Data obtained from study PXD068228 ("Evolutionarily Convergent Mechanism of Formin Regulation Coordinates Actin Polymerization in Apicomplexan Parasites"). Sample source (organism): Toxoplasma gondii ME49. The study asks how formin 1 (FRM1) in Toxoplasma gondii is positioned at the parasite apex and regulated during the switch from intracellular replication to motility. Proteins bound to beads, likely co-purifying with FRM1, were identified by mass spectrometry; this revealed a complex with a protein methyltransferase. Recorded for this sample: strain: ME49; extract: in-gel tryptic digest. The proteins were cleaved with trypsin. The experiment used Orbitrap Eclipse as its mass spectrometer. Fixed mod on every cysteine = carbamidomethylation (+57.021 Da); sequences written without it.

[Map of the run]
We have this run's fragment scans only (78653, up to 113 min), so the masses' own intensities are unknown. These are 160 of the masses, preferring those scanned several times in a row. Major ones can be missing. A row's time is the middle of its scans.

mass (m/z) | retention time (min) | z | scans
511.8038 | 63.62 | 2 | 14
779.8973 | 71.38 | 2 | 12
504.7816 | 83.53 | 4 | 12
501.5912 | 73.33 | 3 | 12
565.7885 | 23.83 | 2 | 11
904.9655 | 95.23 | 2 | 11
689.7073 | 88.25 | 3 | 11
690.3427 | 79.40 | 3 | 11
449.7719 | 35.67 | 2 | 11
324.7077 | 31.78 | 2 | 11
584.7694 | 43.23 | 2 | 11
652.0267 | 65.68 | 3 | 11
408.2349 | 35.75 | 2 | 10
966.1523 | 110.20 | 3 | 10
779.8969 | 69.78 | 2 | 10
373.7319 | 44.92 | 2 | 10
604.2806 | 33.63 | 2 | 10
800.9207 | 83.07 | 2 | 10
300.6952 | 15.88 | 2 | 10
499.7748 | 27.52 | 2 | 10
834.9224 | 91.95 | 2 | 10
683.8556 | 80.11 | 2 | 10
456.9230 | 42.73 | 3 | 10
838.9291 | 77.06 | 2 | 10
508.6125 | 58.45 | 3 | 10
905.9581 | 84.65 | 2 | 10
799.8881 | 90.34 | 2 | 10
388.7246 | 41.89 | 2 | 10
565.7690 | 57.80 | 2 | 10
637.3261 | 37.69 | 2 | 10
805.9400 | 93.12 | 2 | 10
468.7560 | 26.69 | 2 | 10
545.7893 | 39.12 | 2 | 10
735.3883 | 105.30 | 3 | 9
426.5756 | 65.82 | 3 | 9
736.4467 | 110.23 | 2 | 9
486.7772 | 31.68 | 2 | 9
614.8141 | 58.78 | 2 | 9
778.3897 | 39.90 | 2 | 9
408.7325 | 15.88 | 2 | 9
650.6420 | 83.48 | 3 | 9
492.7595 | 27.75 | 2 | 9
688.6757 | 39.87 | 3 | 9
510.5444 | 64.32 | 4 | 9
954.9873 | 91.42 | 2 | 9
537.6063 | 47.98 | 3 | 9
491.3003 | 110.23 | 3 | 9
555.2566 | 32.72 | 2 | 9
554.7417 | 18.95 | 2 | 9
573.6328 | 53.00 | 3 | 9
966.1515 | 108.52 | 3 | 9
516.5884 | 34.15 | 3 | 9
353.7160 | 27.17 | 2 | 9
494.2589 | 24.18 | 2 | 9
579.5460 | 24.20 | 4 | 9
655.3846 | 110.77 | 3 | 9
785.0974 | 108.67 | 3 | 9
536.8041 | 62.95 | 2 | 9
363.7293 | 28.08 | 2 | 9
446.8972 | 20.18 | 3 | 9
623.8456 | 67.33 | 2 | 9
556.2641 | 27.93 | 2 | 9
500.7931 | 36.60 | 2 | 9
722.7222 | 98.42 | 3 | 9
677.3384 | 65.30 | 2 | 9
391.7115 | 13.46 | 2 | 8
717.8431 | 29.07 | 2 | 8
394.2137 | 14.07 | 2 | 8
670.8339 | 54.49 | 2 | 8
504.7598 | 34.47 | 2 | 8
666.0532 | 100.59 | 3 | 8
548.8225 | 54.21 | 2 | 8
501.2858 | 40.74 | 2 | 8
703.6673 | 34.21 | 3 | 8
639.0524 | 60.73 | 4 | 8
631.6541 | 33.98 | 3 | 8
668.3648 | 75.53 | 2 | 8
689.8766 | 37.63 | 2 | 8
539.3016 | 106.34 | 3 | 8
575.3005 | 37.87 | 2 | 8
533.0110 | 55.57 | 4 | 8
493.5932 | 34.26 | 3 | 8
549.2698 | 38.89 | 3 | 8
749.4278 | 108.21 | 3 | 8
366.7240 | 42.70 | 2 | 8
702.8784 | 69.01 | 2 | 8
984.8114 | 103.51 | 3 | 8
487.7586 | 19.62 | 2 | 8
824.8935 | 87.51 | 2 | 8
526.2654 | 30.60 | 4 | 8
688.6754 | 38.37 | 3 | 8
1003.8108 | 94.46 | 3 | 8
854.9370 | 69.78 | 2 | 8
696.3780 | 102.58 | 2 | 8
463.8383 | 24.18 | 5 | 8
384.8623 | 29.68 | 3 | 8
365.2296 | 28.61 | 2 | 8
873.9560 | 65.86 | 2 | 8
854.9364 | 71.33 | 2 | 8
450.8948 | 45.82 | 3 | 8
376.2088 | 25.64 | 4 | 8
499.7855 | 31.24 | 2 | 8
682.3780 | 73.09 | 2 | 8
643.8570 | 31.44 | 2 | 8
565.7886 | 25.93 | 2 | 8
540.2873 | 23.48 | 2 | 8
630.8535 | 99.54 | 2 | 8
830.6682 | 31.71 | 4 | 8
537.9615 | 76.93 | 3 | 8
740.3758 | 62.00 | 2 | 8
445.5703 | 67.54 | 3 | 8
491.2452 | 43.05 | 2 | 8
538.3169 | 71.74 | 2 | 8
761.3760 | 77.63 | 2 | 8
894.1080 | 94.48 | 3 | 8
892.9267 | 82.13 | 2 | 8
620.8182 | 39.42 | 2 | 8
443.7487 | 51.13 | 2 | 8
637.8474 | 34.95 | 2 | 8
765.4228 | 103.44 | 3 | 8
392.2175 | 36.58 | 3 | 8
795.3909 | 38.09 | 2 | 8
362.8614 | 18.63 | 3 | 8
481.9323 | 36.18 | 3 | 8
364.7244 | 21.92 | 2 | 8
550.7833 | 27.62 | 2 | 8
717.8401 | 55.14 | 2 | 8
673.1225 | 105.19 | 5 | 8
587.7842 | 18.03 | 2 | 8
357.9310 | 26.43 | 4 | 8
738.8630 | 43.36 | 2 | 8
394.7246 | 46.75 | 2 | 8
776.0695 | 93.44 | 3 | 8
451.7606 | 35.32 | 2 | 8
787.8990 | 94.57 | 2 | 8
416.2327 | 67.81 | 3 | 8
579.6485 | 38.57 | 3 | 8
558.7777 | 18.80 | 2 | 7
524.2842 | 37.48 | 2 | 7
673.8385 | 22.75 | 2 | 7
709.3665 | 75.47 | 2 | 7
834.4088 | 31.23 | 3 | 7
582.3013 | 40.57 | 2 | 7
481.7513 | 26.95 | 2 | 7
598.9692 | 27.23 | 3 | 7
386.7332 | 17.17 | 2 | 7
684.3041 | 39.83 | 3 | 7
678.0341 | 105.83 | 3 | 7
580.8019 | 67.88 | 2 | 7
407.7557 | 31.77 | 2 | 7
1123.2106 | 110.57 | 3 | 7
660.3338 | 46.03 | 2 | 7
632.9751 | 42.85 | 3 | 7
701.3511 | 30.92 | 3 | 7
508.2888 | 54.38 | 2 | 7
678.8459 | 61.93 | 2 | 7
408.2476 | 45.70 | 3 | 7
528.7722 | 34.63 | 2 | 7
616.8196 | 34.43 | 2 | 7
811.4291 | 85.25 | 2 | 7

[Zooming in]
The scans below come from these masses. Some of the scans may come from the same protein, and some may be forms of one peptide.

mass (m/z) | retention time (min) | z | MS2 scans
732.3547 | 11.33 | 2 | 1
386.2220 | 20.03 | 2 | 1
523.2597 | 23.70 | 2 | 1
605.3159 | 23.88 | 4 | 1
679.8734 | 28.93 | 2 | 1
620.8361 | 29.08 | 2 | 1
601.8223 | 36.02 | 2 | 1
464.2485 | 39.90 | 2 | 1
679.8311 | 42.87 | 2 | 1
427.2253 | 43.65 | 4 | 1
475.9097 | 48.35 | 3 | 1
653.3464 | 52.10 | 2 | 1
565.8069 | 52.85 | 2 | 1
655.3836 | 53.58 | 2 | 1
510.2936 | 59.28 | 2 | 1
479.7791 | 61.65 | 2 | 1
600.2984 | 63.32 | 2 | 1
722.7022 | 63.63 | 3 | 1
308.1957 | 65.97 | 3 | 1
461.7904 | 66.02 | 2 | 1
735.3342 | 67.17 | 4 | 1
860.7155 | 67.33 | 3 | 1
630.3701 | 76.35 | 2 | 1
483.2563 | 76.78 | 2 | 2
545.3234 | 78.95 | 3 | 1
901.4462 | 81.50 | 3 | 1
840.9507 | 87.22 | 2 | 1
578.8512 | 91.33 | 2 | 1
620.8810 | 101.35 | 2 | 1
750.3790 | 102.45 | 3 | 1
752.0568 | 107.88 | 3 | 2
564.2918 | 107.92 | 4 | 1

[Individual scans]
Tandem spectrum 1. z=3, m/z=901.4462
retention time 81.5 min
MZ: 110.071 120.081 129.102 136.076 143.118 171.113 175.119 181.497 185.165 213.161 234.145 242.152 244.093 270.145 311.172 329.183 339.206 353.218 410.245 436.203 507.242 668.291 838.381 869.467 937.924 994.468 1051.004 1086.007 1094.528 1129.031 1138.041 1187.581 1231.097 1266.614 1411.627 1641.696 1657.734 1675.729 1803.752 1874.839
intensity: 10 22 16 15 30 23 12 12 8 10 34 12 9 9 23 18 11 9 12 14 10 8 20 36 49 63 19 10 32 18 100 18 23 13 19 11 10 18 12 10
Best hit: GLASVSSLLAQTYSAGRDESTTASDSK
Reliability: high
Other contenders: none found
From: HEAT repeat-containing protein 1 (TGME49_311030, A0A125YY44)
Peak annotations: 1138.04 (y(22)^2) | 994.47 (y(19)^2) | 937.92 (y(18)^2) | 234.15 (y(2)) | 1094.53 (y(21)^2) | 143.12 (a(2)) | 1231.10 (y(24)^2) | 171.11 (b(2)) | 311.17 (b(4)-18) | 838.38 (y(16)^2) | 1051.00 (y(20)^2) | 1411.63 (y(14)) | 1675.73 (y(16)) | 1187.58 (y(23)^2) | 329.18 (b(4)) | 1129.03 (y(22)-18^2) | 129.10 (y(1)-18) | 136.08 (immonium Y) | 436.20 (y(4)) | 1266.61 (y(25)^2) | 410.25 (b(5)-18) | 242.15 (b(3)) | 1874.84 (y(18)) | 507.24 (y(5)) | 1086.01 (y(21)-17^2) | 1657.73 (y(16)-18)

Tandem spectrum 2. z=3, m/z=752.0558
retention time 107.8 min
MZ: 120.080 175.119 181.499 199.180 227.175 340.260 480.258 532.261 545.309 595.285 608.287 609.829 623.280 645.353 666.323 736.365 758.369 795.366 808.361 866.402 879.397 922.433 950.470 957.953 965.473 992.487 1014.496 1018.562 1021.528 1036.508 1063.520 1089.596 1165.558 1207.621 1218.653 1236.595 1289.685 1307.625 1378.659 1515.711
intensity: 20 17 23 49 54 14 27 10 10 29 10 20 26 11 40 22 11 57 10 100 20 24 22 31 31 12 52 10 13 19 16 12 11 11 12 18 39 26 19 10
Best hit: LLLAGEAAHAAAEAVAEADSFAR
Reliability: high
Other contenders: none found
From: HEAT repeat-containing protein 1 (TGME49_311030, A0A125YY44)
Peak annotations: 866.40 (y(8)) | 795.37 (y(7)) | 227.18 (b(2)) | 1014.50 (y(21)^2) | 199.18 (a(2)) | 666.32 (y(6)) | 1289.69 (b(14)) | 957.95 (y(20)^2) | 965.47 (y(9)) | 595.29 (y(5)) | 480.26 (y(4)) | 1307.63 (y(13)) | 922.43 (y(19)^2) | 609.83 (b(13)^2) | 120.08 (immonium F) | 1378.66 (y(14)) | 1036.51 (y(10)) | 1236.60 (y(12)) | 175.12 (y(1)) | 340.26 (b(3)) | 1218.65 (b(13)) | 1089.60 (b(12)) | 758.37 (y(15)^2) | 645.35 (b(14)^2) | 1165.56 (y(11)) | 1515.71 (y(15)) | 545.31 (b(12)^2) | 1018.56 (b(11))

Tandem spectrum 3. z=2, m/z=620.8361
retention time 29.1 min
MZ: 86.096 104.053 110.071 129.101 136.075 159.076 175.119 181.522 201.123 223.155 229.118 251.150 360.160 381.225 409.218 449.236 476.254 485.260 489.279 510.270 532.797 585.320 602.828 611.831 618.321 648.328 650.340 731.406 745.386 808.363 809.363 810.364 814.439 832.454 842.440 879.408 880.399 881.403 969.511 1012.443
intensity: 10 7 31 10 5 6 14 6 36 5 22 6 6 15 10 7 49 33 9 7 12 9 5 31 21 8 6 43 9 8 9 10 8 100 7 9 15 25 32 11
Best hit: ASLHTIEQSVR
Reliability: high
Other contenders: none found
From: HEAT repeat-containing protein 1 (TGME49_311030, A0A125YY44)
Peak annotations: 832.45 (y(7)) | 476.25 (y(8)-18^2) | 731.41 (y(6)) | 201.12 (int. SL) | 485.26 (y(8)^2) | 969.51 (y(8)) | 110.07 (immonium H) | 611.83 (precursor-18^2) | 618.32 (y(5)) | 381.23 (a(4)) | 175.12 (y(1)) | 532.80 (y(9)-18^2) | 86.10 (immonium L/I) | 409.22 (b(4)) | 585.32 (y(10)^2) | 489.28 (y(4)) | 814.44 (y(7)-18) | 510.27 (b(5)) | 251.15 (int. LH) | 159.08 (b(2)) | 223.16 (int. LH-28)

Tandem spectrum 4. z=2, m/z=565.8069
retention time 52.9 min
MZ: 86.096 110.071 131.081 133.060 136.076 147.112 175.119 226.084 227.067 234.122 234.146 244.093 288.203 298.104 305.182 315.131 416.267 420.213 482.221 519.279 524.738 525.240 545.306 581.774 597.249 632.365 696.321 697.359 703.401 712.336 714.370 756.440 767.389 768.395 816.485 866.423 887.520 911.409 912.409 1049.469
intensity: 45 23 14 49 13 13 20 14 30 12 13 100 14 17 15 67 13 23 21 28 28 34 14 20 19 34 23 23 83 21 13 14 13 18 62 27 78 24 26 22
Best hit: DQALALVDASK
Reliability: high
Other contenders: none found
From: HEAT repeat-containing protein 1 (TGME49_311030, A0A125YY44)
Peak annotations: 244.09 (b(2)) | 703.40 (y(7)) | 887.52 (y(9)) | 315.13 (b(3)) | 816.49 (y(8)) | 86.10 (immonium L/I) | 632.37 (y(6)) | 227.07 (b(2)-17) | 519.28 (y(5)) | 420.21 (y(4)) | 482.22 (b(5)-17) | 298.10 (b(3)-17) | 305.18 (y(3)) | 226.08 (b(2)-18) | 147.11 (y(1)) | 234.15 (y(2))

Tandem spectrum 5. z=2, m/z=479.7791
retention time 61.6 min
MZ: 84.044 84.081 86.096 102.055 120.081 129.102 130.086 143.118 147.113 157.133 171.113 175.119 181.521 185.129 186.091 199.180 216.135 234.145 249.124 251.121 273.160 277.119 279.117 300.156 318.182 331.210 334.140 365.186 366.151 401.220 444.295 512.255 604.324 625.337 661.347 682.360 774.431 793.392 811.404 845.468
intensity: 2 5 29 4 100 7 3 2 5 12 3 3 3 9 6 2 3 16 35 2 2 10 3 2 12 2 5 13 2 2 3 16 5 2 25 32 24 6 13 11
Best hit: LALGCLGVR
Reliability: high
Other contenders: none found
From: HEAT repeat-containing protein 1 (TGME49_311030, A0A125YY44)
Peak annotations: 86.10 (immonium L/I) | 661.35 (y(6)) | 774.43 (y(7)) | 157.13 (a(2)) | 845.47 (y(8)) | 185.13 (b(2)) | 604.32 (y(5)) | 175.12 (y(1)) | 444.30 (y(4)) | 331.21 (y(3))
Apparently also in the isolation window: FEGIFMSK [z=2] - 147.11 (y(1)) | 234.15 (y(2)) | 277.12 (b(2)) | 334.14 (b(3)) | 365.19 (y(3)) | 512.26 (y(4)) | 625.34 (y(5)) | 682.36 (y(6)) | 811.40 (y(7))

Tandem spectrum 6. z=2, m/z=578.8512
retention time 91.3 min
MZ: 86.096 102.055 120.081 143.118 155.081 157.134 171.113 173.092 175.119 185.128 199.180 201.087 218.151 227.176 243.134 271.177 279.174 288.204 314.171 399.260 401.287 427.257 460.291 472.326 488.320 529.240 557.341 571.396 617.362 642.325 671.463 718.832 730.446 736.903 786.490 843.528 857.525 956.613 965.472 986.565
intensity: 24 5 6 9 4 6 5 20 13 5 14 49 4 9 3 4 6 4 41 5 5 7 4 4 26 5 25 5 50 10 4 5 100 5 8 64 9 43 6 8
Best hit: AELLLESIIR
Reliability: high
Other contenders: none found
From: HEAT repeat-containing protein 1 (TGME49_311030, A0A125YY44)
Peak annotations: 730.45 (y(6)) | 843.53 (y(7)) | 617.36 (y(5)) | 201.09 (b(2)) | 956.61 (y(8)) | 314.17 (b(3)) | 488.32 (y(4)) | 86.10 (immonium L/I) | 173.09 (a(2)) | 199.18 (int. LL-28) | 175.12 (y(1)) | 227.18 (int. LL) | 427.26 (b(4)) | 401.29 (y(3)) | 399.26 (a(4)) | 102.06 (immonium E) | 271.18 (y(2)-17) | 288.20 (y(2)) | 243.13 (int. EL)

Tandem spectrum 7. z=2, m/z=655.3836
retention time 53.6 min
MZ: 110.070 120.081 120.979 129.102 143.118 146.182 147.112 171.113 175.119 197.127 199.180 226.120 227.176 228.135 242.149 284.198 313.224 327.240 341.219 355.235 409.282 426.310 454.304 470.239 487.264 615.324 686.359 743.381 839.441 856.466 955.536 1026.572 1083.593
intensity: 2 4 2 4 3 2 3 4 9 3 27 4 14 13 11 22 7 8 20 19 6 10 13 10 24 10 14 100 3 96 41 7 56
Best hit: LLGAVIGAQPQSR
Reliability: high
Other contenders: none found
From: HEAT repeat-containing protein 1 (TGME49_311030, A0A125YY44)
Peak annotations: 743.38 (y(7)) | 856.47 (y(8)) | 1083.59 (y(11)) | 955.54 (y(9)) | 199.18 (a(2)) | 487.26 (y(4)) | 284.20 (b(3)) | 341.22 (int. LGAV) | 355.24 (b(4)) | 686.36 (y(6)) | 227.18 (b(2)) | 228.14 (int. GAV) | 454.30 (b(5)) | 242.15 (int. LGA) | 615.32 (y(5)) | 426.31 (a(5)) | 470.24 (y(4)-17) | 175.12 (y(1)) | 327.24 (a(4)) | 1026.57 (y(10)) | 171.11 (int. LG) | 226.12 (int. QP) | 839.44 (y(8)-17) | 143.12 (int. LG-28)

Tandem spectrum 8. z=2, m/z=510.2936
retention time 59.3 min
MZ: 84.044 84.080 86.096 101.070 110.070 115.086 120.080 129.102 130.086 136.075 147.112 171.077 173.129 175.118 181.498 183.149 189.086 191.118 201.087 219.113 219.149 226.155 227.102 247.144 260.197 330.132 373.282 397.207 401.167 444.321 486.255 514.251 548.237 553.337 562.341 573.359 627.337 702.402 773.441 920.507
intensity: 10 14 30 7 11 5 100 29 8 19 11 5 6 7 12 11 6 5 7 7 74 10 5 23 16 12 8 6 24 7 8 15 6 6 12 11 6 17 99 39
Best hit: VFAEEAILK
Reliability: high
Other contenders: none found
From: HEAT repeat-containing protein 1 (TGME49_311030, A0A125YY44)
Peak annotations: 120.08 (immonium F) | 773.44 (y(7)) | 219.15 (a(2)) | 920.51 (y(8)) | 86.10 (immonium L/I) | 129.10 (y(1)-18) | 401.17 (int. AEEA) | 247.14 (b(2)) | 702.40 (y(6)) | 260.20 (y(2)) | 84.08 (immonium K-17) | 330.13 (int. AEE) | 147.11 (y(1)) | 573.36 (y(5)) | 84.04 (immonium E-18) | 130.09 (y(1)-17) | 373.28 (y(3)) | 219.11 (int. FA) | 444.32 (y(4)) | 201.09 (int. AE) | 191.12 (int. FA-28)

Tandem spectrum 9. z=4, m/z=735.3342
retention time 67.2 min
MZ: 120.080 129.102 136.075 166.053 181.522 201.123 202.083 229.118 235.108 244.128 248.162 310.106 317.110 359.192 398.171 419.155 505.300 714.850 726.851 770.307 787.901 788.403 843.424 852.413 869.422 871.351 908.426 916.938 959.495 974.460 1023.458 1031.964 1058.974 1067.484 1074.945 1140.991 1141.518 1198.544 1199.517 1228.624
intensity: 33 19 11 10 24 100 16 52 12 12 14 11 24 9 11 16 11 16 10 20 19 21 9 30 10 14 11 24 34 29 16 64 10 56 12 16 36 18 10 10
Best hit: DLLSNDFADDEEEQNARDEVQKETK
Reliability: fairly high
Other contenders: none found
From: HEAT repeat-containing protein 1 (TGME49_311030, A0A125YY44)
Peak annotations: 201.12 (a(2)) | 1031.96 (y(17)^2) | 1067.48 (y(18)^2) | 229.12 (b(2)) | 120.08 (immonium F) | 852.41 (y(14)^2) | 974.46 (y(16)^2) | 317.11 (int. SND) | 916.94 (y(15)^2) | 788.40 (y(13)^2+i) | 787.90 (y(13)^2) | 129.10 (y(1)-18) | 1198.54 (y(20)^2) | 1023.46 (y(17)-17^2) | 714.85 (y(12)-17^2) | 202.08 (int. SN) | 248.16 (y(2)) | 505.30 (y(4)) | 908.43 (y(15)-17^2) | 1058.97 (y(18)-17^2) | 843.42 (y(14)-18^2) | 359.19 (y(3)-18)
Apparently also in the isolation window: TAAVSAVTPESFGSM[+15.9949] [z=2] - 166.05 (y(1)) | 244.13 (b(3)) | 310.11 (y(3)) | 770.31 (y(7)) | 871.35 (y(8))

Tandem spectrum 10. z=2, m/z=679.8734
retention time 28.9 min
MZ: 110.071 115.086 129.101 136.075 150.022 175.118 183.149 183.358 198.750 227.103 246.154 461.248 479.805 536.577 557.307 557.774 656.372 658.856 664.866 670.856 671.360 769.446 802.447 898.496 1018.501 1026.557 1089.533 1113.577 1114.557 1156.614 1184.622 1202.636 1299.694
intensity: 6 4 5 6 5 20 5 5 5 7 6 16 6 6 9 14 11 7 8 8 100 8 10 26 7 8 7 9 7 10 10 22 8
Best hit: RLASEVLEQSAR
Reliability: high
Other contenders: none found
From: HEAT repeat-containing protein 1 (TGME49_311030, A0A125YY44)
Peak annotations: 671.36 (precursor-17^2) | 898.50 (b(8)) | 1202.64 (y(11)) | 175.12 (y(1)) | 461.25 (y(4)) | 656.37 (b(6)) | 802.45 (y(7)) | 1184.62 (b(11)) | 1113.58 (b(10)) | 557.31 (b(5)) | 1026.56 (b(9)) | 769.45 (b(7)) | 670.86 (precursor-18^2) | 1089.53 (y(10)) | 1018.50 (y(9)) | 246.15 (y(2))

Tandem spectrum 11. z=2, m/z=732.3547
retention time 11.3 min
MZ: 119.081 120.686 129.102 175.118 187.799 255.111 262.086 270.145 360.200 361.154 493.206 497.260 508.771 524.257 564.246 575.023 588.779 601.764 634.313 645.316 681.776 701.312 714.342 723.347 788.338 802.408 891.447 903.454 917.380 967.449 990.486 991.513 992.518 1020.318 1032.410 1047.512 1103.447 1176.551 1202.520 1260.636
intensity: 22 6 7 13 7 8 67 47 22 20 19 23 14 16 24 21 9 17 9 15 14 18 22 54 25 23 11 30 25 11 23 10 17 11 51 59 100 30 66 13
Best hit: SSLEGSTAPHHGQR
Reliability: high
Other contenders: none found
From: HEAT repeat-containing protein 1 (TGME49_311030, A0A125YY44)
Peak annotations: 1047.51 (y(10)) | 723.35 (precursor-18^2) | 270.15 (b(3)-18) | 903.45 (y(8)) | 1176.55 (y(11)) | 990.49 (y(9)) | 497.26 (y(4)) | 802.41 (y(7)) | 360.20 (y(3)) | 714.34 (y(6)-17) | 524.26 (y(10)^2) | 645.32 (y(12)^2) | 175.12 (y(1)) | 967.45 (b(10)) | 588.78 (y(11)^2) | 634.31 (y(5))

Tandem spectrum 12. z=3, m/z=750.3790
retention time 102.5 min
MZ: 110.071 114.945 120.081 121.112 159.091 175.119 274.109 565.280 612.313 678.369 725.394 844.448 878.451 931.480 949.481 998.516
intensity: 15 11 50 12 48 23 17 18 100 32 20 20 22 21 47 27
Best hit: ERPAVDTM[+15.9949]LSALAAELATSMR
Reliability: fairly high
Other contenders: none found
From: HEAT repeat-containing protein 1 (TGME49_311030, A0A125YY44)
Peak annotations: 949.48 (y(9)) | 678.37 (y(6)) | 175.12 (y(1)) | 878.45 (y(8)) | 931.48 (y(9)-18) | 565.28 (y(5))

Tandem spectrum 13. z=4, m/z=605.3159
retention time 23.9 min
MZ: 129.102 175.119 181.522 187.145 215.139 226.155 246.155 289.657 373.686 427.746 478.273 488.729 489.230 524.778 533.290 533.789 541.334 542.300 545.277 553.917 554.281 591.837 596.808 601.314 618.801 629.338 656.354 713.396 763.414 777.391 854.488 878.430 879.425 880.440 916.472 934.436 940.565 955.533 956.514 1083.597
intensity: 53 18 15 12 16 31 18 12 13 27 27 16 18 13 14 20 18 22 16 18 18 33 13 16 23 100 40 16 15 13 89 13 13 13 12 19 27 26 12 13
Best hit: GGEKPHGTETLEVQTPKPQASAR
Reliability: fairly high
Other contenders: none found
From: HEAT repeat-containing protein 1 (TGME49_311030, A0A125YY44)
Peak annotations: 629.34 (y(6)) | 854.49 (y(8)) | 656.35 (y(12)^2) | 591.84 (y(11)^2) | 226.16 (int. KP) | 478.27 (y(9)^2) | 427.75 (y(8)^2) | 955.53 (y(9)) | 618.80 (b(12)^2) | 542.30 (y(10)^2) | 533.79 (y(10)-17^2) | 175.12 (y(1)) | 246.16 (y(2)) | 554.28 (b(11)^2) | 489.23 (b(10)-18^2+i) | 215.14 (int. TL) | 488.73 (b(10)-18^2) | 545.28 (b(11)-18^2) | 763.41 (y(14)^2) | 533.29 (y(10)-18^2) | 373.69 (b(8)-18^2) | 1083.60 (y(10)) | 187.15 (int. TL-28)

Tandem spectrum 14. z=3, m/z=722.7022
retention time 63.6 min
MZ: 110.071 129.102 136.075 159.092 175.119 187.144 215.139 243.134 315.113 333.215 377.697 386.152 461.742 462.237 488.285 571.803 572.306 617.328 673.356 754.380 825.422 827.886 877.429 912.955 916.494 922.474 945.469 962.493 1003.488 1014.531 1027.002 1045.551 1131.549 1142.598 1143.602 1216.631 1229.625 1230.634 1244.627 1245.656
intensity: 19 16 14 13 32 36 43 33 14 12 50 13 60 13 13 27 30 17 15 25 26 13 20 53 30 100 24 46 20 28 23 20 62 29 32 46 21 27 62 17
Best hit: LEVAGDRFDAGLPAHEEALR
Reliability: high
Other contenders: none found
From: HEAT repeat-containing protein 1 (TGME49_311030, A0A125YY44)
Peak annotations: 922.47 (y(8)) | 1131.55 (b(11)) | 1244.63 (b(12)) | 461.74 (y(8)^2) | 912.96 (y(17)^2) | 377.70 (y(6)^2) | 962.49 (y(18)^2) | 1216.63 (a(12)) | 215.14 (a(2)) | 243.13 (b(2)) | 175.12 (y(1)) | 825.42 (y(7)) | 754.38 (y(6)) | 1027.00 (y(19)^2) | 1003.49 (b(9)) | 877.43 (y(16)^2) | 110.07 (immonium H) | 617.33 (y(5)) | 488.29 (y(4))

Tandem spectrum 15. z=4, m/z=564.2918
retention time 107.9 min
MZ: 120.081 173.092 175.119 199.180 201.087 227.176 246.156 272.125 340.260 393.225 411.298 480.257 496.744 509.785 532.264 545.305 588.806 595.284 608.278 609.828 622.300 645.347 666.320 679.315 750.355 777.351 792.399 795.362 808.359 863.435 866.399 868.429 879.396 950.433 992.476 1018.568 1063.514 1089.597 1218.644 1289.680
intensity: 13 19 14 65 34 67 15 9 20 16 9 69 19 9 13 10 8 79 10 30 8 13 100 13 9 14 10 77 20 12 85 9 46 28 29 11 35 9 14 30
Same neutral mass as scan 2, in a different charge state and at about the same time. The peaks in common include that scan's b(14), b(14)^2, y(1), y(4), y(5), y(6), y(7) and y(8).
Best hit: LLLAGEAAHAAAEAVAEADSFAR
Reliability: high
Other contenders: none found
From: HEAT repeat-containing protein 1 (TGME49_311030, A0A125YY44)
Peak annotations: 666.32 (y(6)) | 866.40 (y(8)) | 595.28 (y(5)) | 795.36 (y(7)) | 480.26 (y(4)) | 227.18 (b(2)) | 199.18 (a(2)) | 201.09 (int. EA) | 1289.68 (b(14)) | 609.83 (b(13)^2) | 340.26 (b(3)) | 173.09 (int. EA-28) | 393.23 (y(3)) | 246.16 (y(2)) | 175.12 (y(1)) | 777.35 (y(7)-18) | 1218.64 (b(13)) | 645.35 (b(14)^2) | 120.08 (immonium F) | 1018.57 (b(11)) | 545.31 (b(12)^2) | 272.13 (int. EAA) | 1089.60 (b(12)) | 509.79 (b(11)^2) | 411.30 (b(4))

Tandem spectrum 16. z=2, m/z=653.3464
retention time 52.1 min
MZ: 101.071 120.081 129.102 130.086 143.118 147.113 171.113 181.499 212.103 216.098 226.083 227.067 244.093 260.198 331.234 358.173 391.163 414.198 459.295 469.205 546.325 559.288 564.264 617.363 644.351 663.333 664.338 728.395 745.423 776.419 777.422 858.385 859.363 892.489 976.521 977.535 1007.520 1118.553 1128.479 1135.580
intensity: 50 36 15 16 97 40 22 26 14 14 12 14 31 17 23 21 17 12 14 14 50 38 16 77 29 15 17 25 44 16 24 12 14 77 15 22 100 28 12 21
Best hit: GLQDFQASQAIK
Reliability: high
Other contenders: none found
From: HEAT repeat-containing protein 1 (TGME49_311030, A0A125YY44)
Peak annotations: 1007.52 (y(9)) | 143.12 (a(2)) | 892.49 (y(8)) | 617.36 (y(6)) | 101.07 (immonium Q) | 546.33 (y(5)) | 745.42 (y(7)) | 147.11 (y(1)) | 559.29 (y(10)-18^2) | 120.08 (immonium F) | 244.09 (int. QD) | 1118.55 (y(10)-17) | 728.40 (y(7)-17) | 331.23 (y(3)) | 171.11 (b(2)) | 1135.58 (y(10)) | 358.17 (int. ASQA) | 391.16 (int. QDF) | 260.20 (y(2)) | 130.09 (y(1)-17) | 129.10 (y(1)-18) | 216.10 (int. SQ) | 459.30 (y(4)) | 414.20 (b(4))

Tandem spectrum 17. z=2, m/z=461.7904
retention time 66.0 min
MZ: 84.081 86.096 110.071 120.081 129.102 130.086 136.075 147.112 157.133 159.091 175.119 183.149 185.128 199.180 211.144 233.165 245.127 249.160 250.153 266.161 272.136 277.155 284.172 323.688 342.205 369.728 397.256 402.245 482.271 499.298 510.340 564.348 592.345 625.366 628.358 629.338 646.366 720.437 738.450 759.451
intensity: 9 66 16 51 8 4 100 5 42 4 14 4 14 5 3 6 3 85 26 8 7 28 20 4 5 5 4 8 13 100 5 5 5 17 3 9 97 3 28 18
Best hit: ALLDLLHK
Reliability: high
Other contenders: none found
From: HEAT repeat-containing protein 1 (TGME49_311030, A0A125YY44)
Peak annotations: 86.10 (immonium L/I) | 157.13 (a(2)) | 738.45 (y(6)) | 284.17 (y(2)) | 625.37 (y(5)) | 110.07 (immonium H) | 185.13 (b(2)) | 84.08 (immonium K-17) | 266.16 (y(2)-18) | 129.10 (y(1)-18) | 510.34 (y(4)) | 147.11 (y(1)) | 369.73 (y(6)^2) | 342.21 (int. LLD) | 130.09 (y(1)-17) | 397.26 (y(3)) | 720.44 (y(6)-18)
Apparently also in the isolation window: YLFPLNR [z=2] - 175.12 (y(1)) | 277.16 (b(2)) | 402.25 (y(3)) | 499.30 (y(4)) | 646.37 (y(5)) | 759.45 (y(6))

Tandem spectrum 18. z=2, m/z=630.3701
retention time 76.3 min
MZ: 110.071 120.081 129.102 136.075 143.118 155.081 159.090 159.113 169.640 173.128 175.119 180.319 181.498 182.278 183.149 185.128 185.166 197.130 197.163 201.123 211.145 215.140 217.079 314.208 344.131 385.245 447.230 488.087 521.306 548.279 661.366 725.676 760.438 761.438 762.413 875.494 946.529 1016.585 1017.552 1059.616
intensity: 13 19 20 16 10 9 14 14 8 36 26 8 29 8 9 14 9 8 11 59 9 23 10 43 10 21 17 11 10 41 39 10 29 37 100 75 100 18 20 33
Best hit: SLLALTLTSQGR
Reliability: high
Other contenders: none found
From: HEAT repeat-containing protein 1 (TGME49_311030, A0A125YY44)
Peak annotations: 762.41 (y(7)) | 946.53 (y(9)) | 875.49 (y(8)) | 201.12 (b(2)) | 314.21 (b(3)) | 548.28 (y(5)) | 661.37 (y(6)) | 173.13 (a(2)) | 1059.62 (y(10)) | 175.12 (y(1)) | 215.14 (int. LT) | 385.25 (b(4)) | 447.23 (y(4)) | 185.13 (int. LA) | 521.31 (y(10)-18^2) | 197.13 (int. LT-18)

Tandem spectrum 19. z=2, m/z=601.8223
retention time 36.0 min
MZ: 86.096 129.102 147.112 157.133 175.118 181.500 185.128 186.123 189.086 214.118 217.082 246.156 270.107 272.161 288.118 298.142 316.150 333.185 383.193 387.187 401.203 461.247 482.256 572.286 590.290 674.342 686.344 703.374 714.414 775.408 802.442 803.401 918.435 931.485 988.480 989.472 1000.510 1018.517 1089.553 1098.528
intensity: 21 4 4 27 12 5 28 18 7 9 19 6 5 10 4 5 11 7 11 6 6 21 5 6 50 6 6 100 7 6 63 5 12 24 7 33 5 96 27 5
Against scan 10, this peptide measures about 156.10 Da lighter. Shared peaks include that scan's y(1), y(2), y(4), y(7), y(9) and y(10). Moved by the same mass: scan 10's b(5) to 401.20 (b(4) here).
Best hit: LASEVLEQSAR
Reliability: high
Other contenders: none found
From: HEAT repeat-containing protein 1 (TGME49_311030, A0A125YY44)
Peak annotations: 703.37 (y(6)) | 1018.52 (y(9)) | 802.44 (y(7)) | 590.29 (y(5)) | 185.13 (b(2)) | 157.13 (a(2)) | 1089.55 (y(10)) | 931.49 (y(8)) | 86.10 (immonium L/I) | 461.25 (y(4)) | 217.08 (int. SE) | 175.12 (y(1)) | 383.19 (b(4)-18) | 316.15 (int. SEV) | 272.16 (b(3)) | 189.09 (int. SE-28) | 333.19 (y(3)) | 387.19 (int. ASEV) | 686.34 (y(6)-17) | 401.20 (b(4)) | 246.16 (y(2)) | 298.14 (int. SEV-18) | 482.26 (b(5)-18) | 270.11 (int. ASE-18) | 1000.51 (y(9)-18) | 288.12 (int. ASE)

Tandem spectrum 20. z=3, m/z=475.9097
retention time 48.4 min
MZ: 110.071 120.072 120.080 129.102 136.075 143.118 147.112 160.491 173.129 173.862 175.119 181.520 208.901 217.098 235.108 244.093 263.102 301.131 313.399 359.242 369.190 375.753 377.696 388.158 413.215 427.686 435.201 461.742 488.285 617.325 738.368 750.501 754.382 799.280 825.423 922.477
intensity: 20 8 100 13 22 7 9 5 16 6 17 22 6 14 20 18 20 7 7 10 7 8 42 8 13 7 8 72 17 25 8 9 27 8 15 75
Compared with scan 14, this peptide measures about 740.38 Da lighter. The peaks in common include that scan's y(1), y(4), y(5), y(6), y(6)^2, y(7), y(8) and y(8)^2.
Best hit: FDAGLPAHEEALR
Reliability: high
Other contenders: none found
From: HEAT repeat-containing protein 1 (TGME49_311030, A0A125YY44)
Peak annotations: 120.08 (immonium F) | 922.48 (y(8)) | 461.74 (y(8)^2) | 377.70 (y(6)^2) | 754.38 (y(6)) | 617.33 (y(5)) | 110.07 (immonium H) | 235.11 (a(2)) | 263.10 (b(2)) | 244.09 (int. DAG) | 488.29 (y(4)) | 175.12 (y(1)) | 825.42 (y(7)) | 413.22 (y(7)^2) | 359.24 (y(3)) | 435.20 (int. PAHE)

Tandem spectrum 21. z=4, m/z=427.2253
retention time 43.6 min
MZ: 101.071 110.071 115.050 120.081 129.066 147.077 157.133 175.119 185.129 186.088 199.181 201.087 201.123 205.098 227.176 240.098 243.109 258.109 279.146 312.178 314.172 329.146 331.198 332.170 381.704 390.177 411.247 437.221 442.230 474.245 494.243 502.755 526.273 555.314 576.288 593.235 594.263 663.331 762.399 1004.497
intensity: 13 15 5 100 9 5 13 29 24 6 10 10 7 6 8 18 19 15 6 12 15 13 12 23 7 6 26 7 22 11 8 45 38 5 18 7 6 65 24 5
Best hit: LAEQIFGGQVHDVHR
Reliability: high
Other contenders: none found
From: HEAT repeat-containing protein 1 (TGME49_311030, A0A125YY44)
Peak annotations: 120.08 (immonium F) | 663.33 (y(5)) | 502.76 (y(9)^2) | 526.27 (y(4)) | 175.12 (y(1)) | 411.25 (y(3)) | 762.40 (y(6)) | 185.13 (b(2)) | 332.17 (y(5)^2) | 442.23 (b(4)) | 243.11 (int. GGQ) | 576.29 (y(10)^2) | 240.10 (int. EQ-18) | 258.11 (int. EQ) | 110.07 (immonium H) | 314.17 (b(3)) | 329.15 (int. AEQ) | 157.13 (a(2)) | 101.07 (immonium Q) | 312.18 (y(2)) | 474.25 (y(8)^2) | 201.09 (int. AE) | 494.24 (y(9)-17^2) | 437.22 (y(7)-17^2) | 381.70 (y(6)^2) | 186.09 (int. GQ) | 390.18 (int. FGGQ) | 205.10 (int. FG) | 1004.50 (y(9)) | 115.05 (int. GG) | 555.31 (b(5))

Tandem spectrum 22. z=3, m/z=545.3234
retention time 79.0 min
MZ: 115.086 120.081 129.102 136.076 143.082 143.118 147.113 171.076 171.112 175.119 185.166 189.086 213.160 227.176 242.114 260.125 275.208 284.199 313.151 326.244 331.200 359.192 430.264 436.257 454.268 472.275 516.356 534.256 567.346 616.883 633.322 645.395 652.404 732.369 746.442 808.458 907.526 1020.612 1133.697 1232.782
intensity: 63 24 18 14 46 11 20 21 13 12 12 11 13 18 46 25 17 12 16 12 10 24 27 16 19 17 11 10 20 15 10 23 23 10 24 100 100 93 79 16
Best hit: AASTAVLLVYEQLKK
Reliability: high
Other contenders: none found
From: HEAT repeat-containing protein 1 (TGME49_311030, A0A125YY44)
Peak annotations: 808.46 (y(6)) | 907.53 (y(7)) | 1020.61 (y(8)) | 1133.70 (y(9)) | 115.09 (a(2)) | 143.08 (b(2)) | 242.11 (int. AST-18) | 260.13 (int. AST) | 746.44 (y(13)^2) | 359.19 (int. STAV) | 645.40 (y(5)) | 652.40 (y(11)^2) | 171.08 (int. ST-18) | 147.11 (y(1)) | 567.35 (y(9)^2) | 454.27 (y(7)^2) | 227.18 (int. LL) | 129.10 (y(1)-18) | 275.21 (y(2)) | 313.15 (b(4)-18) | 616.88 (y(10)^2) | 136.08 (immonium Y) | 171.11 (int. AV) | 213.16 (int. VL) | 284.20 (int. AVL) | 185.17 (int. VL-28) | 326.24 (int. VLL) | 143.12 (int. AV-28) | 189.09 (int. ST) | 516.36 (y(4)) | 534.26 (int. YEQL)

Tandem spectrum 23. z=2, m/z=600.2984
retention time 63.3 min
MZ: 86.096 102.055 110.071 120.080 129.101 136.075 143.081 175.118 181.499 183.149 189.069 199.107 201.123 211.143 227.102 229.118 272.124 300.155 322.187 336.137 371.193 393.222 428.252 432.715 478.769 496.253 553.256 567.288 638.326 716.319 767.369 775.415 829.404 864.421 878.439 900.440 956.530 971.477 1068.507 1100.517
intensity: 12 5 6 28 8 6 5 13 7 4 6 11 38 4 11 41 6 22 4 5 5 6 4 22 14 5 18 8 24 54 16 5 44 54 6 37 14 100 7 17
Best hit: VEAALYCAFR
Reliability: high
Other contenders: none found
From: HEAT repeat-containing protein 1 (TGME49_311030, A0A125YY44)
Peak annotations: 971.48 (y(8)) | 716.32 (y(5)) | 829.40 (y(6)) | 229.12 (b(2)) | 201.12 (a(2)) | 900.44 (y(7)) | 120.08 (immonium F) | 300.16 (b(3)) | 553.26 (y(4)) | 1100.52 (y(9)) | 175.12 (y(1)) | 86.10 (immonium L/I) | 393.22 (y(3)) | 272.12 (int. EAA) | 136.08 (immonium Y) | 143.08 (int. AA) | 371.19 (b(4)) | 102.06 (immonium E) | 322.19 (y(2))

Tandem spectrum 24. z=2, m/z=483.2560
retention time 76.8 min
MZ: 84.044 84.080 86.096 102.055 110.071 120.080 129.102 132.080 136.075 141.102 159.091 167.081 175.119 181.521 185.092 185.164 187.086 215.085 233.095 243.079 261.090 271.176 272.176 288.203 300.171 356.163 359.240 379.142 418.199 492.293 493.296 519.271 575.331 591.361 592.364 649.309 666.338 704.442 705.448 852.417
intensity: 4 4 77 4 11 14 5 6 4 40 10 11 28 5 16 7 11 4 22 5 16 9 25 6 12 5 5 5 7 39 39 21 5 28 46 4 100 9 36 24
Best hit: LWFCALR
Reliability: high
Other contenders: none found
From: HEAT repeat-containing protein 1 (TGME49_311030, A0A125YY44)
Peak annotations: 666.34 (y(5)) | 86.10 (immonium L/I) | 175.12 (y(1)) | 272.18 (a(2)) | 852.42 (y(6)) | 519.27 (y(4)) | 120.08 (immonium F) | 300.17 (b(2)) | 159.09 (immonium W) | 271.18 (y(2)-17) | 418.20 (y(6)-17^2) | 288.20 (y(2)) | 359.24 (y(3)) | 379.14 (int. FCA) | 649.31 (y(5)-17)

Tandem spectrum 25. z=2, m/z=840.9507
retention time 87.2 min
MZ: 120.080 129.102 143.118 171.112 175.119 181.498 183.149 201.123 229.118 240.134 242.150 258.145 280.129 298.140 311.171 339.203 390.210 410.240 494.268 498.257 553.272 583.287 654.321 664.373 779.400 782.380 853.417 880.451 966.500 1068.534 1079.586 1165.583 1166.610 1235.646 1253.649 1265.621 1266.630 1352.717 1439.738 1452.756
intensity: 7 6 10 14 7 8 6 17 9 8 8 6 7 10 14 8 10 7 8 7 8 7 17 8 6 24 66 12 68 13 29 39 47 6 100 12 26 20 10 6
Relative to scan 1, this peptide measures about 1021.43 Da lighter. Shared peaks include scan 1's b(2) and b(3). Moved by the same mass: that scan's y(18) to 853.42 (y(8) here).
Best hit: GLASVSSLLAQTYSAGR
Reliability: high
Other contenders: none found
From: HEAT repeat-containing protein 1 (TGME49_311030, A0A125YY44)
Peak annotations: 1253.65 (y(12)) | 966.50 (y(9)) | 853.42 (y(8)) | 1166.61 (y(11)) | 1079.59 (y(10)) | 782.38 (y(7)) | 1352.72 (y(13)) | 201.12 (int. SL) | 654.32 (y(6)) | 171.11 (b(2)) | 311.17 (b(4)-18) | 143.12 (a(2)) | 1439.74 (y(14)) | 390.21 (y(4)) | 240.13 (int. ASV-18) | 242.15 (b(3)) | 553.27 (y(5)) | 175.12 (y(1)) | 410.24 (b(5)-18) | 1235.65 (y(12)-18) | 258.15 (int. ASV)

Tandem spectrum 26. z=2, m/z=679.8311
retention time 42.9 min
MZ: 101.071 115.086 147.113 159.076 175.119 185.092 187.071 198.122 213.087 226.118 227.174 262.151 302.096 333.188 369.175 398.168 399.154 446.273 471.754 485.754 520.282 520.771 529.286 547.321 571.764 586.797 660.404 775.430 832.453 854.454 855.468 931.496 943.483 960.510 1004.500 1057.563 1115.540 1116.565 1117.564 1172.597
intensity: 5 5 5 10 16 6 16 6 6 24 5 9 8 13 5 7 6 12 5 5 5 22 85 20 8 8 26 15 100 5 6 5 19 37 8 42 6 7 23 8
Best hit: GEDPQGDLTLASR
Reliability: high
Other contenders: none found
From: HEAT repeat-containing protein 1 (TGME49_311030, A0A125YY44)
Peak annotations: 832.45 (y(8)) | 529.29 (y(10)^2) | 1057.56 (y(10)) | 960.51 (y(9)) | 660.40 (y(6)) | 226.12 (int. PQ) | 520.77 (y(10)-17^2) | 547.32 (y(5)) | 943.48 (y(9)-17) | 187.07 (b(2)) | 175.12 (y(1)) | 775.43 (y(7)) | 333.19 (y(3)) | 446.27 (y(4)) | 159.08 (a(2)) | 262.15 (y(2)) | 1172.60 (y(11)) | 586.80 (y(11)^2) | 302.10 (b(3)) | 398.17 (int. DPQG) | 185.09 (int. DP-28) | 198.12 (int. PQ-28) | 213.09 (int. DP) | 399.15 (b(4)) | 471.75 (y(9)-18^2) | 520.28 (y(10)-18^2) | 101.07 (immonium Q)

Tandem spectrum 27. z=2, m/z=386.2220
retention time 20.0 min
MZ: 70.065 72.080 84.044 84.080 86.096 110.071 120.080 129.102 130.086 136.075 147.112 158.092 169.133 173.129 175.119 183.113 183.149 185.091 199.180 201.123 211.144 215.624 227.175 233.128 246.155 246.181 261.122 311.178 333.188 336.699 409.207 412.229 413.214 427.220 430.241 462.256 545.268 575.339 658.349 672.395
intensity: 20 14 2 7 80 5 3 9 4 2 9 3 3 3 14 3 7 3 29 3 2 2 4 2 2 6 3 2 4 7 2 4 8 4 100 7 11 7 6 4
Best hit: LLDPSAR
Reliability: high
Other contenders: none found
From: HEAT repeat-containing protein 1 (TGME49_311030, A0A125YY44)
Peak annotations: 430.24 (y(4)) | 86.10 (immonium L/I) | 199.18 (a(2)) | 70.07 (immonium P) | 175.12 (y(1)) | 545.27 (y(5)) | 413.21 (y(4)-17) | 658.35 (y(6)) | 227.18 (b(2)) | 412.23 (y(4)-18) | 333.19 (y(3)) | 158.09 (y(1)-17) | 185.09 (int. PS) | 215.62 (y(4)^2) | 246.16 (y(2))

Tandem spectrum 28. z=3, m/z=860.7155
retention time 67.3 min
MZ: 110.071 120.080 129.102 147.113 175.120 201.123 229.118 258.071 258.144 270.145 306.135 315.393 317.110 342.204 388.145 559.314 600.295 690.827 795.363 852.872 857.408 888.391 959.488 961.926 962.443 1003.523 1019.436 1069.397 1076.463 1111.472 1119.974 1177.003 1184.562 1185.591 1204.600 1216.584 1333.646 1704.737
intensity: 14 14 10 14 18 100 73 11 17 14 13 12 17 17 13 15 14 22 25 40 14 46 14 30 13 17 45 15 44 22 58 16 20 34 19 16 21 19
Relative to scan 9, the neutral mass is about 358.18 Da lighter. The peaks in common include scan 9's b(2). Shifted by that mass, divided by the ion's charge: scan 9's y(4) to 147.11 (y(1) here), y(16)^2 to 795.36 (y(13)^2 here), y(17)^2 to 852.87 (y(14)^2 here), y(18)^2 to 888.39 (y(15)^2 here), y(20)^2 to 1019.44 (y(17)^2 here).
Best hit: DLLSNDFADDEEEQNARDEVQK
Reliability: high
Other contenders: none found
From: HEAT repeat-containing protein 1 (TGME49_311030, A0A125YY44)
Peak annotations: 201.12 (a(2)) | 229.12 (b(2)) | 1119.97 (y(19)^2) | 888.39 (y(15)^2) | 1019.44 (y(17)^2) | 1076.46 (y(18)^2) | 852.87 (y(14)^2) | 961.93 (y(16)^2) | 795.36 (y(13)^2) | 1111.47 (y(19)-17^2) | 1704.74 (y(14)) | 258.14 (y(2)-17) | 317.11 (int. SND) | 342.20 (b(3)) | 1216.58 (y(10)) | 120.08 (immonium F) | 959.49 (y(8)) | 147.11 (y(1)) | 600.30 (y(5)-18) | 129.10 (y(1)-18)

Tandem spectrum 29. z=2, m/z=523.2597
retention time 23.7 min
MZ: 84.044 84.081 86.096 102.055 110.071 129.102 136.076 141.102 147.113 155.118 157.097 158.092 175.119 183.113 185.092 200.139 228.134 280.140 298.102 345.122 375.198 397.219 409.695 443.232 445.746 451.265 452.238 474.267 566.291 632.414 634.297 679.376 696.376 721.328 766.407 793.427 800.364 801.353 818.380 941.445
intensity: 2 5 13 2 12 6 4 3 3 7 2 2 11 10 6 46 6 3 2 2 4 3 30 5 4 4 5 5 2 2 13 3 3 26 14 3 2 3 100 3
Best hit: NLPSCVAER
Reliability: high
Other contenders: none found
From: HEAT repeat-containing protein 1 (TGME49_311030, A0A125YY44)
Peak annotations: 818.38 (y(7)) | 200.14 (a(2)) | 409.70 (y(7)^2) | 721.33 (y(6)) | 86.10 (immonium L/I) | 634.30 (y(5)) | 175.12 (y(1)) | 228.13 (b(2)) | 185.09 (int. PS) | 474.27 (y(4)) | 375.20 (y(3)) | 801.35 (y(7)-17) | 800.36 (y(7)-18) | 158.09 (y(1)-17) | 345.12 (int. PSC) | 157.10 (int. PS-28) | 102.06 (immonium E) | 84.04 (immonium E-18)

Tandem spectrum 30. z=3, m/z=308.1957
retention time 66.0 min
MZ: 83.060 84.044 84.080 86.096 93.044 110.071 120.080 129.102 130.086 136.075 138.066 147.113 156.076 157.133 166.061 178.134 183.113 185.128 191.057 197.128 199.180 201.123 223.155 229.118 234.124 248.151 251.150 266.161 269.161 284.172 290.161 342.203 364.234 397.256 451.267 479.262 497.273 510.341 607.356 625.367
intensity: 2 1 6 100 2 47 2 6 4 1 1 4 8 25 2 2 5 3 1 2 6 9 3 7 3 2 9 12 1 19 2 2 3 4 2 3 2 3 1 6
Same neutral mass as scan 17, at another charge and at about the same time. The peaks in common include that scan's b(2), y(1), y(2), y(3), y(4) and y(5).
Best hit: ALLDLLHK
Reliability: high
Other contenders: none found
From: HEAT repeat-containing protein 1 (TGME49_311030, A0A125YY44)
Peak annotations: 86.10 (immonium L/I) | 110.07 (immonium H) | 157.13 (a(2)) | 284.17 (y(2)) | 266.16 (y(2)-18) | 201.12 (int. LD-28) | 251.15 (int. LH) | 229.12 (int. LD) | 84.08 (immonium K-17) | 625.37 (y(5)) | 129.10 (y(1)-18) | 397.26 (y(3)) | 147.11 (y(1)) | 130.09 (y(1)-17) | 510.34 (y(4)) | 185.13 (b(2)) | 364.23 (int. LLH) | 223.16 (int. LH-28) | 479.26 (int. DLLH) | 342.20 (int. LLD) | 607.36 (y(5)-18)

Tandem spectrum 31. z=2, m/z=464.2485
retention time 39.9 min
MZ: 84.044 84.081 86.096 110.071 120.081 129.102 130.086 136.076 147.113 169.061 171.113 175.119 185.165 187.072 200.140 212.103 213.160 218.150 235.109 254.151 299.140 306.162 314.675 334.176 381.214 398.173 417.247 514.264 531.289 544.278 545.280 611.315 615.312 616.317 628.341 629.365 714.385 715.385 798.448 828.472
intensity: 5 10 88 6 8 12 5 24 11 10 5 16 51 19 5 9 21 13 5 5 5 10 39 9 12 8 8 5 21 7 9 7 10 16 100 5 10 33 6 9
Best hit: EGLPNLER
Reliability: high
Other contenders: none found
From: HEAT repeat-containing protein 1 (TGME49_311030, A0A125YY44)
Peak annotations: 628.34 (y(5)) | 86.10 (immonium L/I) | 314.68 (y(5)^2) | 531.29 (y(4)) | 187.07 (b(2)) | 175.12 (y(1)) | 306.16 (y(5)-17^2) | 169.06 (b(2)-18) | 212.10 (int. PN) | 417.25 (y(3)) | 611.32 (y(5)-17) | 798.45 (y(7)) | 171.11 (int. GL) | 84.04 (immonium E-18) | 514.26 (y(4)-17)
Apparently also in the isolation window: VLVAYYAK [z=2] - 147.11 (y(1)) | 213.16 (b(2)) | 218.15 (y(2)) | 381.21 (y(3)) | 544.28 (y(4)) | 615.31 (y(5)) | 714.39 (y(6))

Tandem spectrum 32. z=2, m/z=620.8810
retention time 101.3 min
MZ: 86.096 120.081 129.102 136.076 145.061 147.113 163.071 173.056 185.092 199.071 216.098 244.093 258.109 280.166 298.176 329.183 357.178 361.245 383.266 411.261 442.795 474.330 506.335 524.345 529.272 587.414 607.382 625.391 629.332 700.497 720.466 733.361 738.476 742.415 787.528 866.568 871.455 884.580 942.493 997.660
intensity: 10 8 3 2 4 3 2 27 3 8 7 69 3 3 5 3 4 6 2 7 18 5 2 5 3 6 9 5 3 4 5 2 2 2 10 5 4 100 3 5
Best hit: DGALPSILLTLK
Reliability: high
Other contenders: none found
From: HEAT repeat-containing protein 1 (TGME49_311030, A0A125YY44)
Peak annotations: 884.58 (y(8)) | 244.09 (b(3)) | 173.06 (b(2)) | 442.80 (y(8)^2) | 787.53 (y(7)) | 86.10 (immonium L/I) | 411.26 (int. LPSI) | 216.10 (a(3)) | 361.25 (y(3)) | 587.41 (y(5)) | 524.35 (int. PSILL) | 474.33 (y(4)) | 625.39 (int. PSILLT) | 997.66 (y(9)) | 866.57 (y(8)-18) | 298.18 (int. LPS) | 145.06 (a(2)) | 700.50 (y(6)) | 357.18 (b(4)) | 147.11 (y(1)) | 280.17 (int. LPS-18) | 129.10 (y(1)-18) | 185.09 (int. PS) | 329.18 (a(4))

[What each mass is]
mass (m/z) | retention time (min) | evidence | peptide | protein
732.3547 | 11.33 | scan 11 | SSLEGSTAPHHGQR | HEAT repeat-containing protein 1 (A0A125YY44)
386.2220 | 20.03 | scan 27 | LLDPSAR | HEAT repeat-containing protein 1 (A0A125YY44)
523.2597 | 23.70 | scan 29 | NLPSCVAER | HEAT repeat-containing protein 1 (A0A125YY44)
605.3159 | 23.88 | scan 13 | GGEKPHGTETLEVQTPKPQASAR | HEAT repeat-containing protein 1 (A0A125YY44)
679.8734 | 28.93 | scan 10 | RLASEVLEQSAR | HEAT repeat-containing protein 1 (A0A125YY44)
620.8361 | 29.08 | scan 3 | ASLHTIEQSVR | HEAT repeat-containing protein 1 (A0A125YY44)
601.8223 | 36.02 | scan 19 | LASEVLEQSAR | HEAT repeat-containing protein 1 (A0A125YY44)
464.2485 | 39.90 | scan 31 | EGLPNLER | HEAT repeat-containing protein 1 (A0A125YY44)
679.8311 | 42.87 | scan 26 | GEDPQGDLTLASR | HEAT repeat-containing protein 1 (A0A125YY44)
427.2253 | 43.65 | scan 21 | LAEQIFGGQVHDVHR | HEAT repeat-containing protein 1 (A0A125YY44)
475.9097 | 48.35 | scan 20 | FDAGLPAHEEALR | HEAT repeat-containing protein 1 (A0A125YY44)
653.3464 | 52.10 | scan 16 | GLQDFQASQAIK | HEAT repeat-containing protein 1 (A0A125YY44)
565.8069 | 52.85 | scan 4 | DQALALVDASK | HEAT repeat-containing protein 1 (A0A125YY44)
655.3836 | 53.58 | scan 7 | LLGAVIGAQPQSR | HEAT repeat-containing protein 1 (A0A125YY44)
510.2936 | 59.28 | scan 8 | VFAEEAILK | HEAT repeat-containing protein 1 (A0A125YY44)
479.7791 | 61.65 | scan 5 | LALGCLGVR | HEAT repeat-containing protein 1 (A0A125YY44)
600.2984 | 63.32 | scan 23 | VEAALYCAFR | HEAT repeat-containing protein 1 (A0A125YY44)
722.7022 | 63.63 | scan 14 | LEVAGDRFDAGLPAHEEALR | HEAT repeat-containing protein 1 (A0A125YY44)
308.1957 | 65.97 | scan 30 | ALLDLLHK | HEAT repeat-containing protein 1 (A0A125YY44)
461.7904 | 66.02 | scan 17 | ALLDLLHK | HEAT repeat-containing protein 1 (A0A125YY44)
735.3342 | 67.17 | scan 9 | DLLSNDFADDEEEQNARDEVQKETK | HEAT repeat-containing protein 1 (A0A125YY44)
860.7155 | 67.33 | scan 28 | DLLSNDFADDEEEQNARDEVQK | HEAT repeat-containing protein 1 (A0A125YY44)
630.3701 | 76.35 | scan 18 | SLLALTLTSQGR | HEAT repeat-containing protein 1 (A0A125YY44)
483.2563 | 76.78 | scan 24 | LWFCALR | HEAT repeat-containing protein 1 (A0A125YY44)
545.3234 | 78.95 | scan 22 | AASTAVLLVYEQLKK | HEAT repeat-containing protein 1 (A0A125YY44)
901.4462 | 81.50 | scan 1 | GLASVSSLLAQTYSAGRDESTTASDSK | HEAT repeat-containing protein 1 (A0A125YY44)
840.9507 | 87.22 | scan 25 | GLASVSSLLAQTYSAGR | HEAT repeat-containing protein 1 (A0A125YY44)
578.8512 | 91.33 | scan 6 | AELLLESIIR | HEAT repeat-containing protein 1 (A0A125YY44)
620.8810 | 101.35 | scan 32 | DGALPSILLTLK | HEAT repeat-containing protein 1 (A0A125YY44)
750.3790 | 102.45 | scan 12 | ERPAVDTM[+15.9949]LSALAAELATSMR | HEAT repeat-containing protein 1 (A0A125YY44)
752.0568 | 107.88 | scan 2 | LLLAGEAAHAAAEAVAEADSFAR | HEAT repeat-containing protein 1 (A0A125YY44)
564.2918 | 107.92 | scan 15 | LLLAGEAAHAAAEAVAEADSFAR | HEAT repeat-containing protein 1 (A0A125YY44)

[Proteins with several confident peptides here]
- Scans 1, 2, 3, 4, 5, 6, 7, 8, 9, 10, 11, 12, 13, 14, 15, 16, 17, 18, 19, 20, 21, 22, 23, 24, 25, 26, 27, 28, 29, 30, 31 and 32: 30 peptides of HEAT repeat-containing protein 1 (TGME49_311030, A0A125YY44). These scans cover residues 1832-1845, 1953-1999, 2055-2062, 2107-2129, 2380-2388, 2431-2453, 2523-2531, 2534-2543, 2554-2562, 2587-2599, 2647-2669, 2757-2763, 2799-2810, 2845-2856, 3047-3058, 3101-3121, 3179-3203, 3261-3275, 3288-3312, 3336-3346, 3361-3370, 3505-3515 and 3630-3636 of its 3738 residues.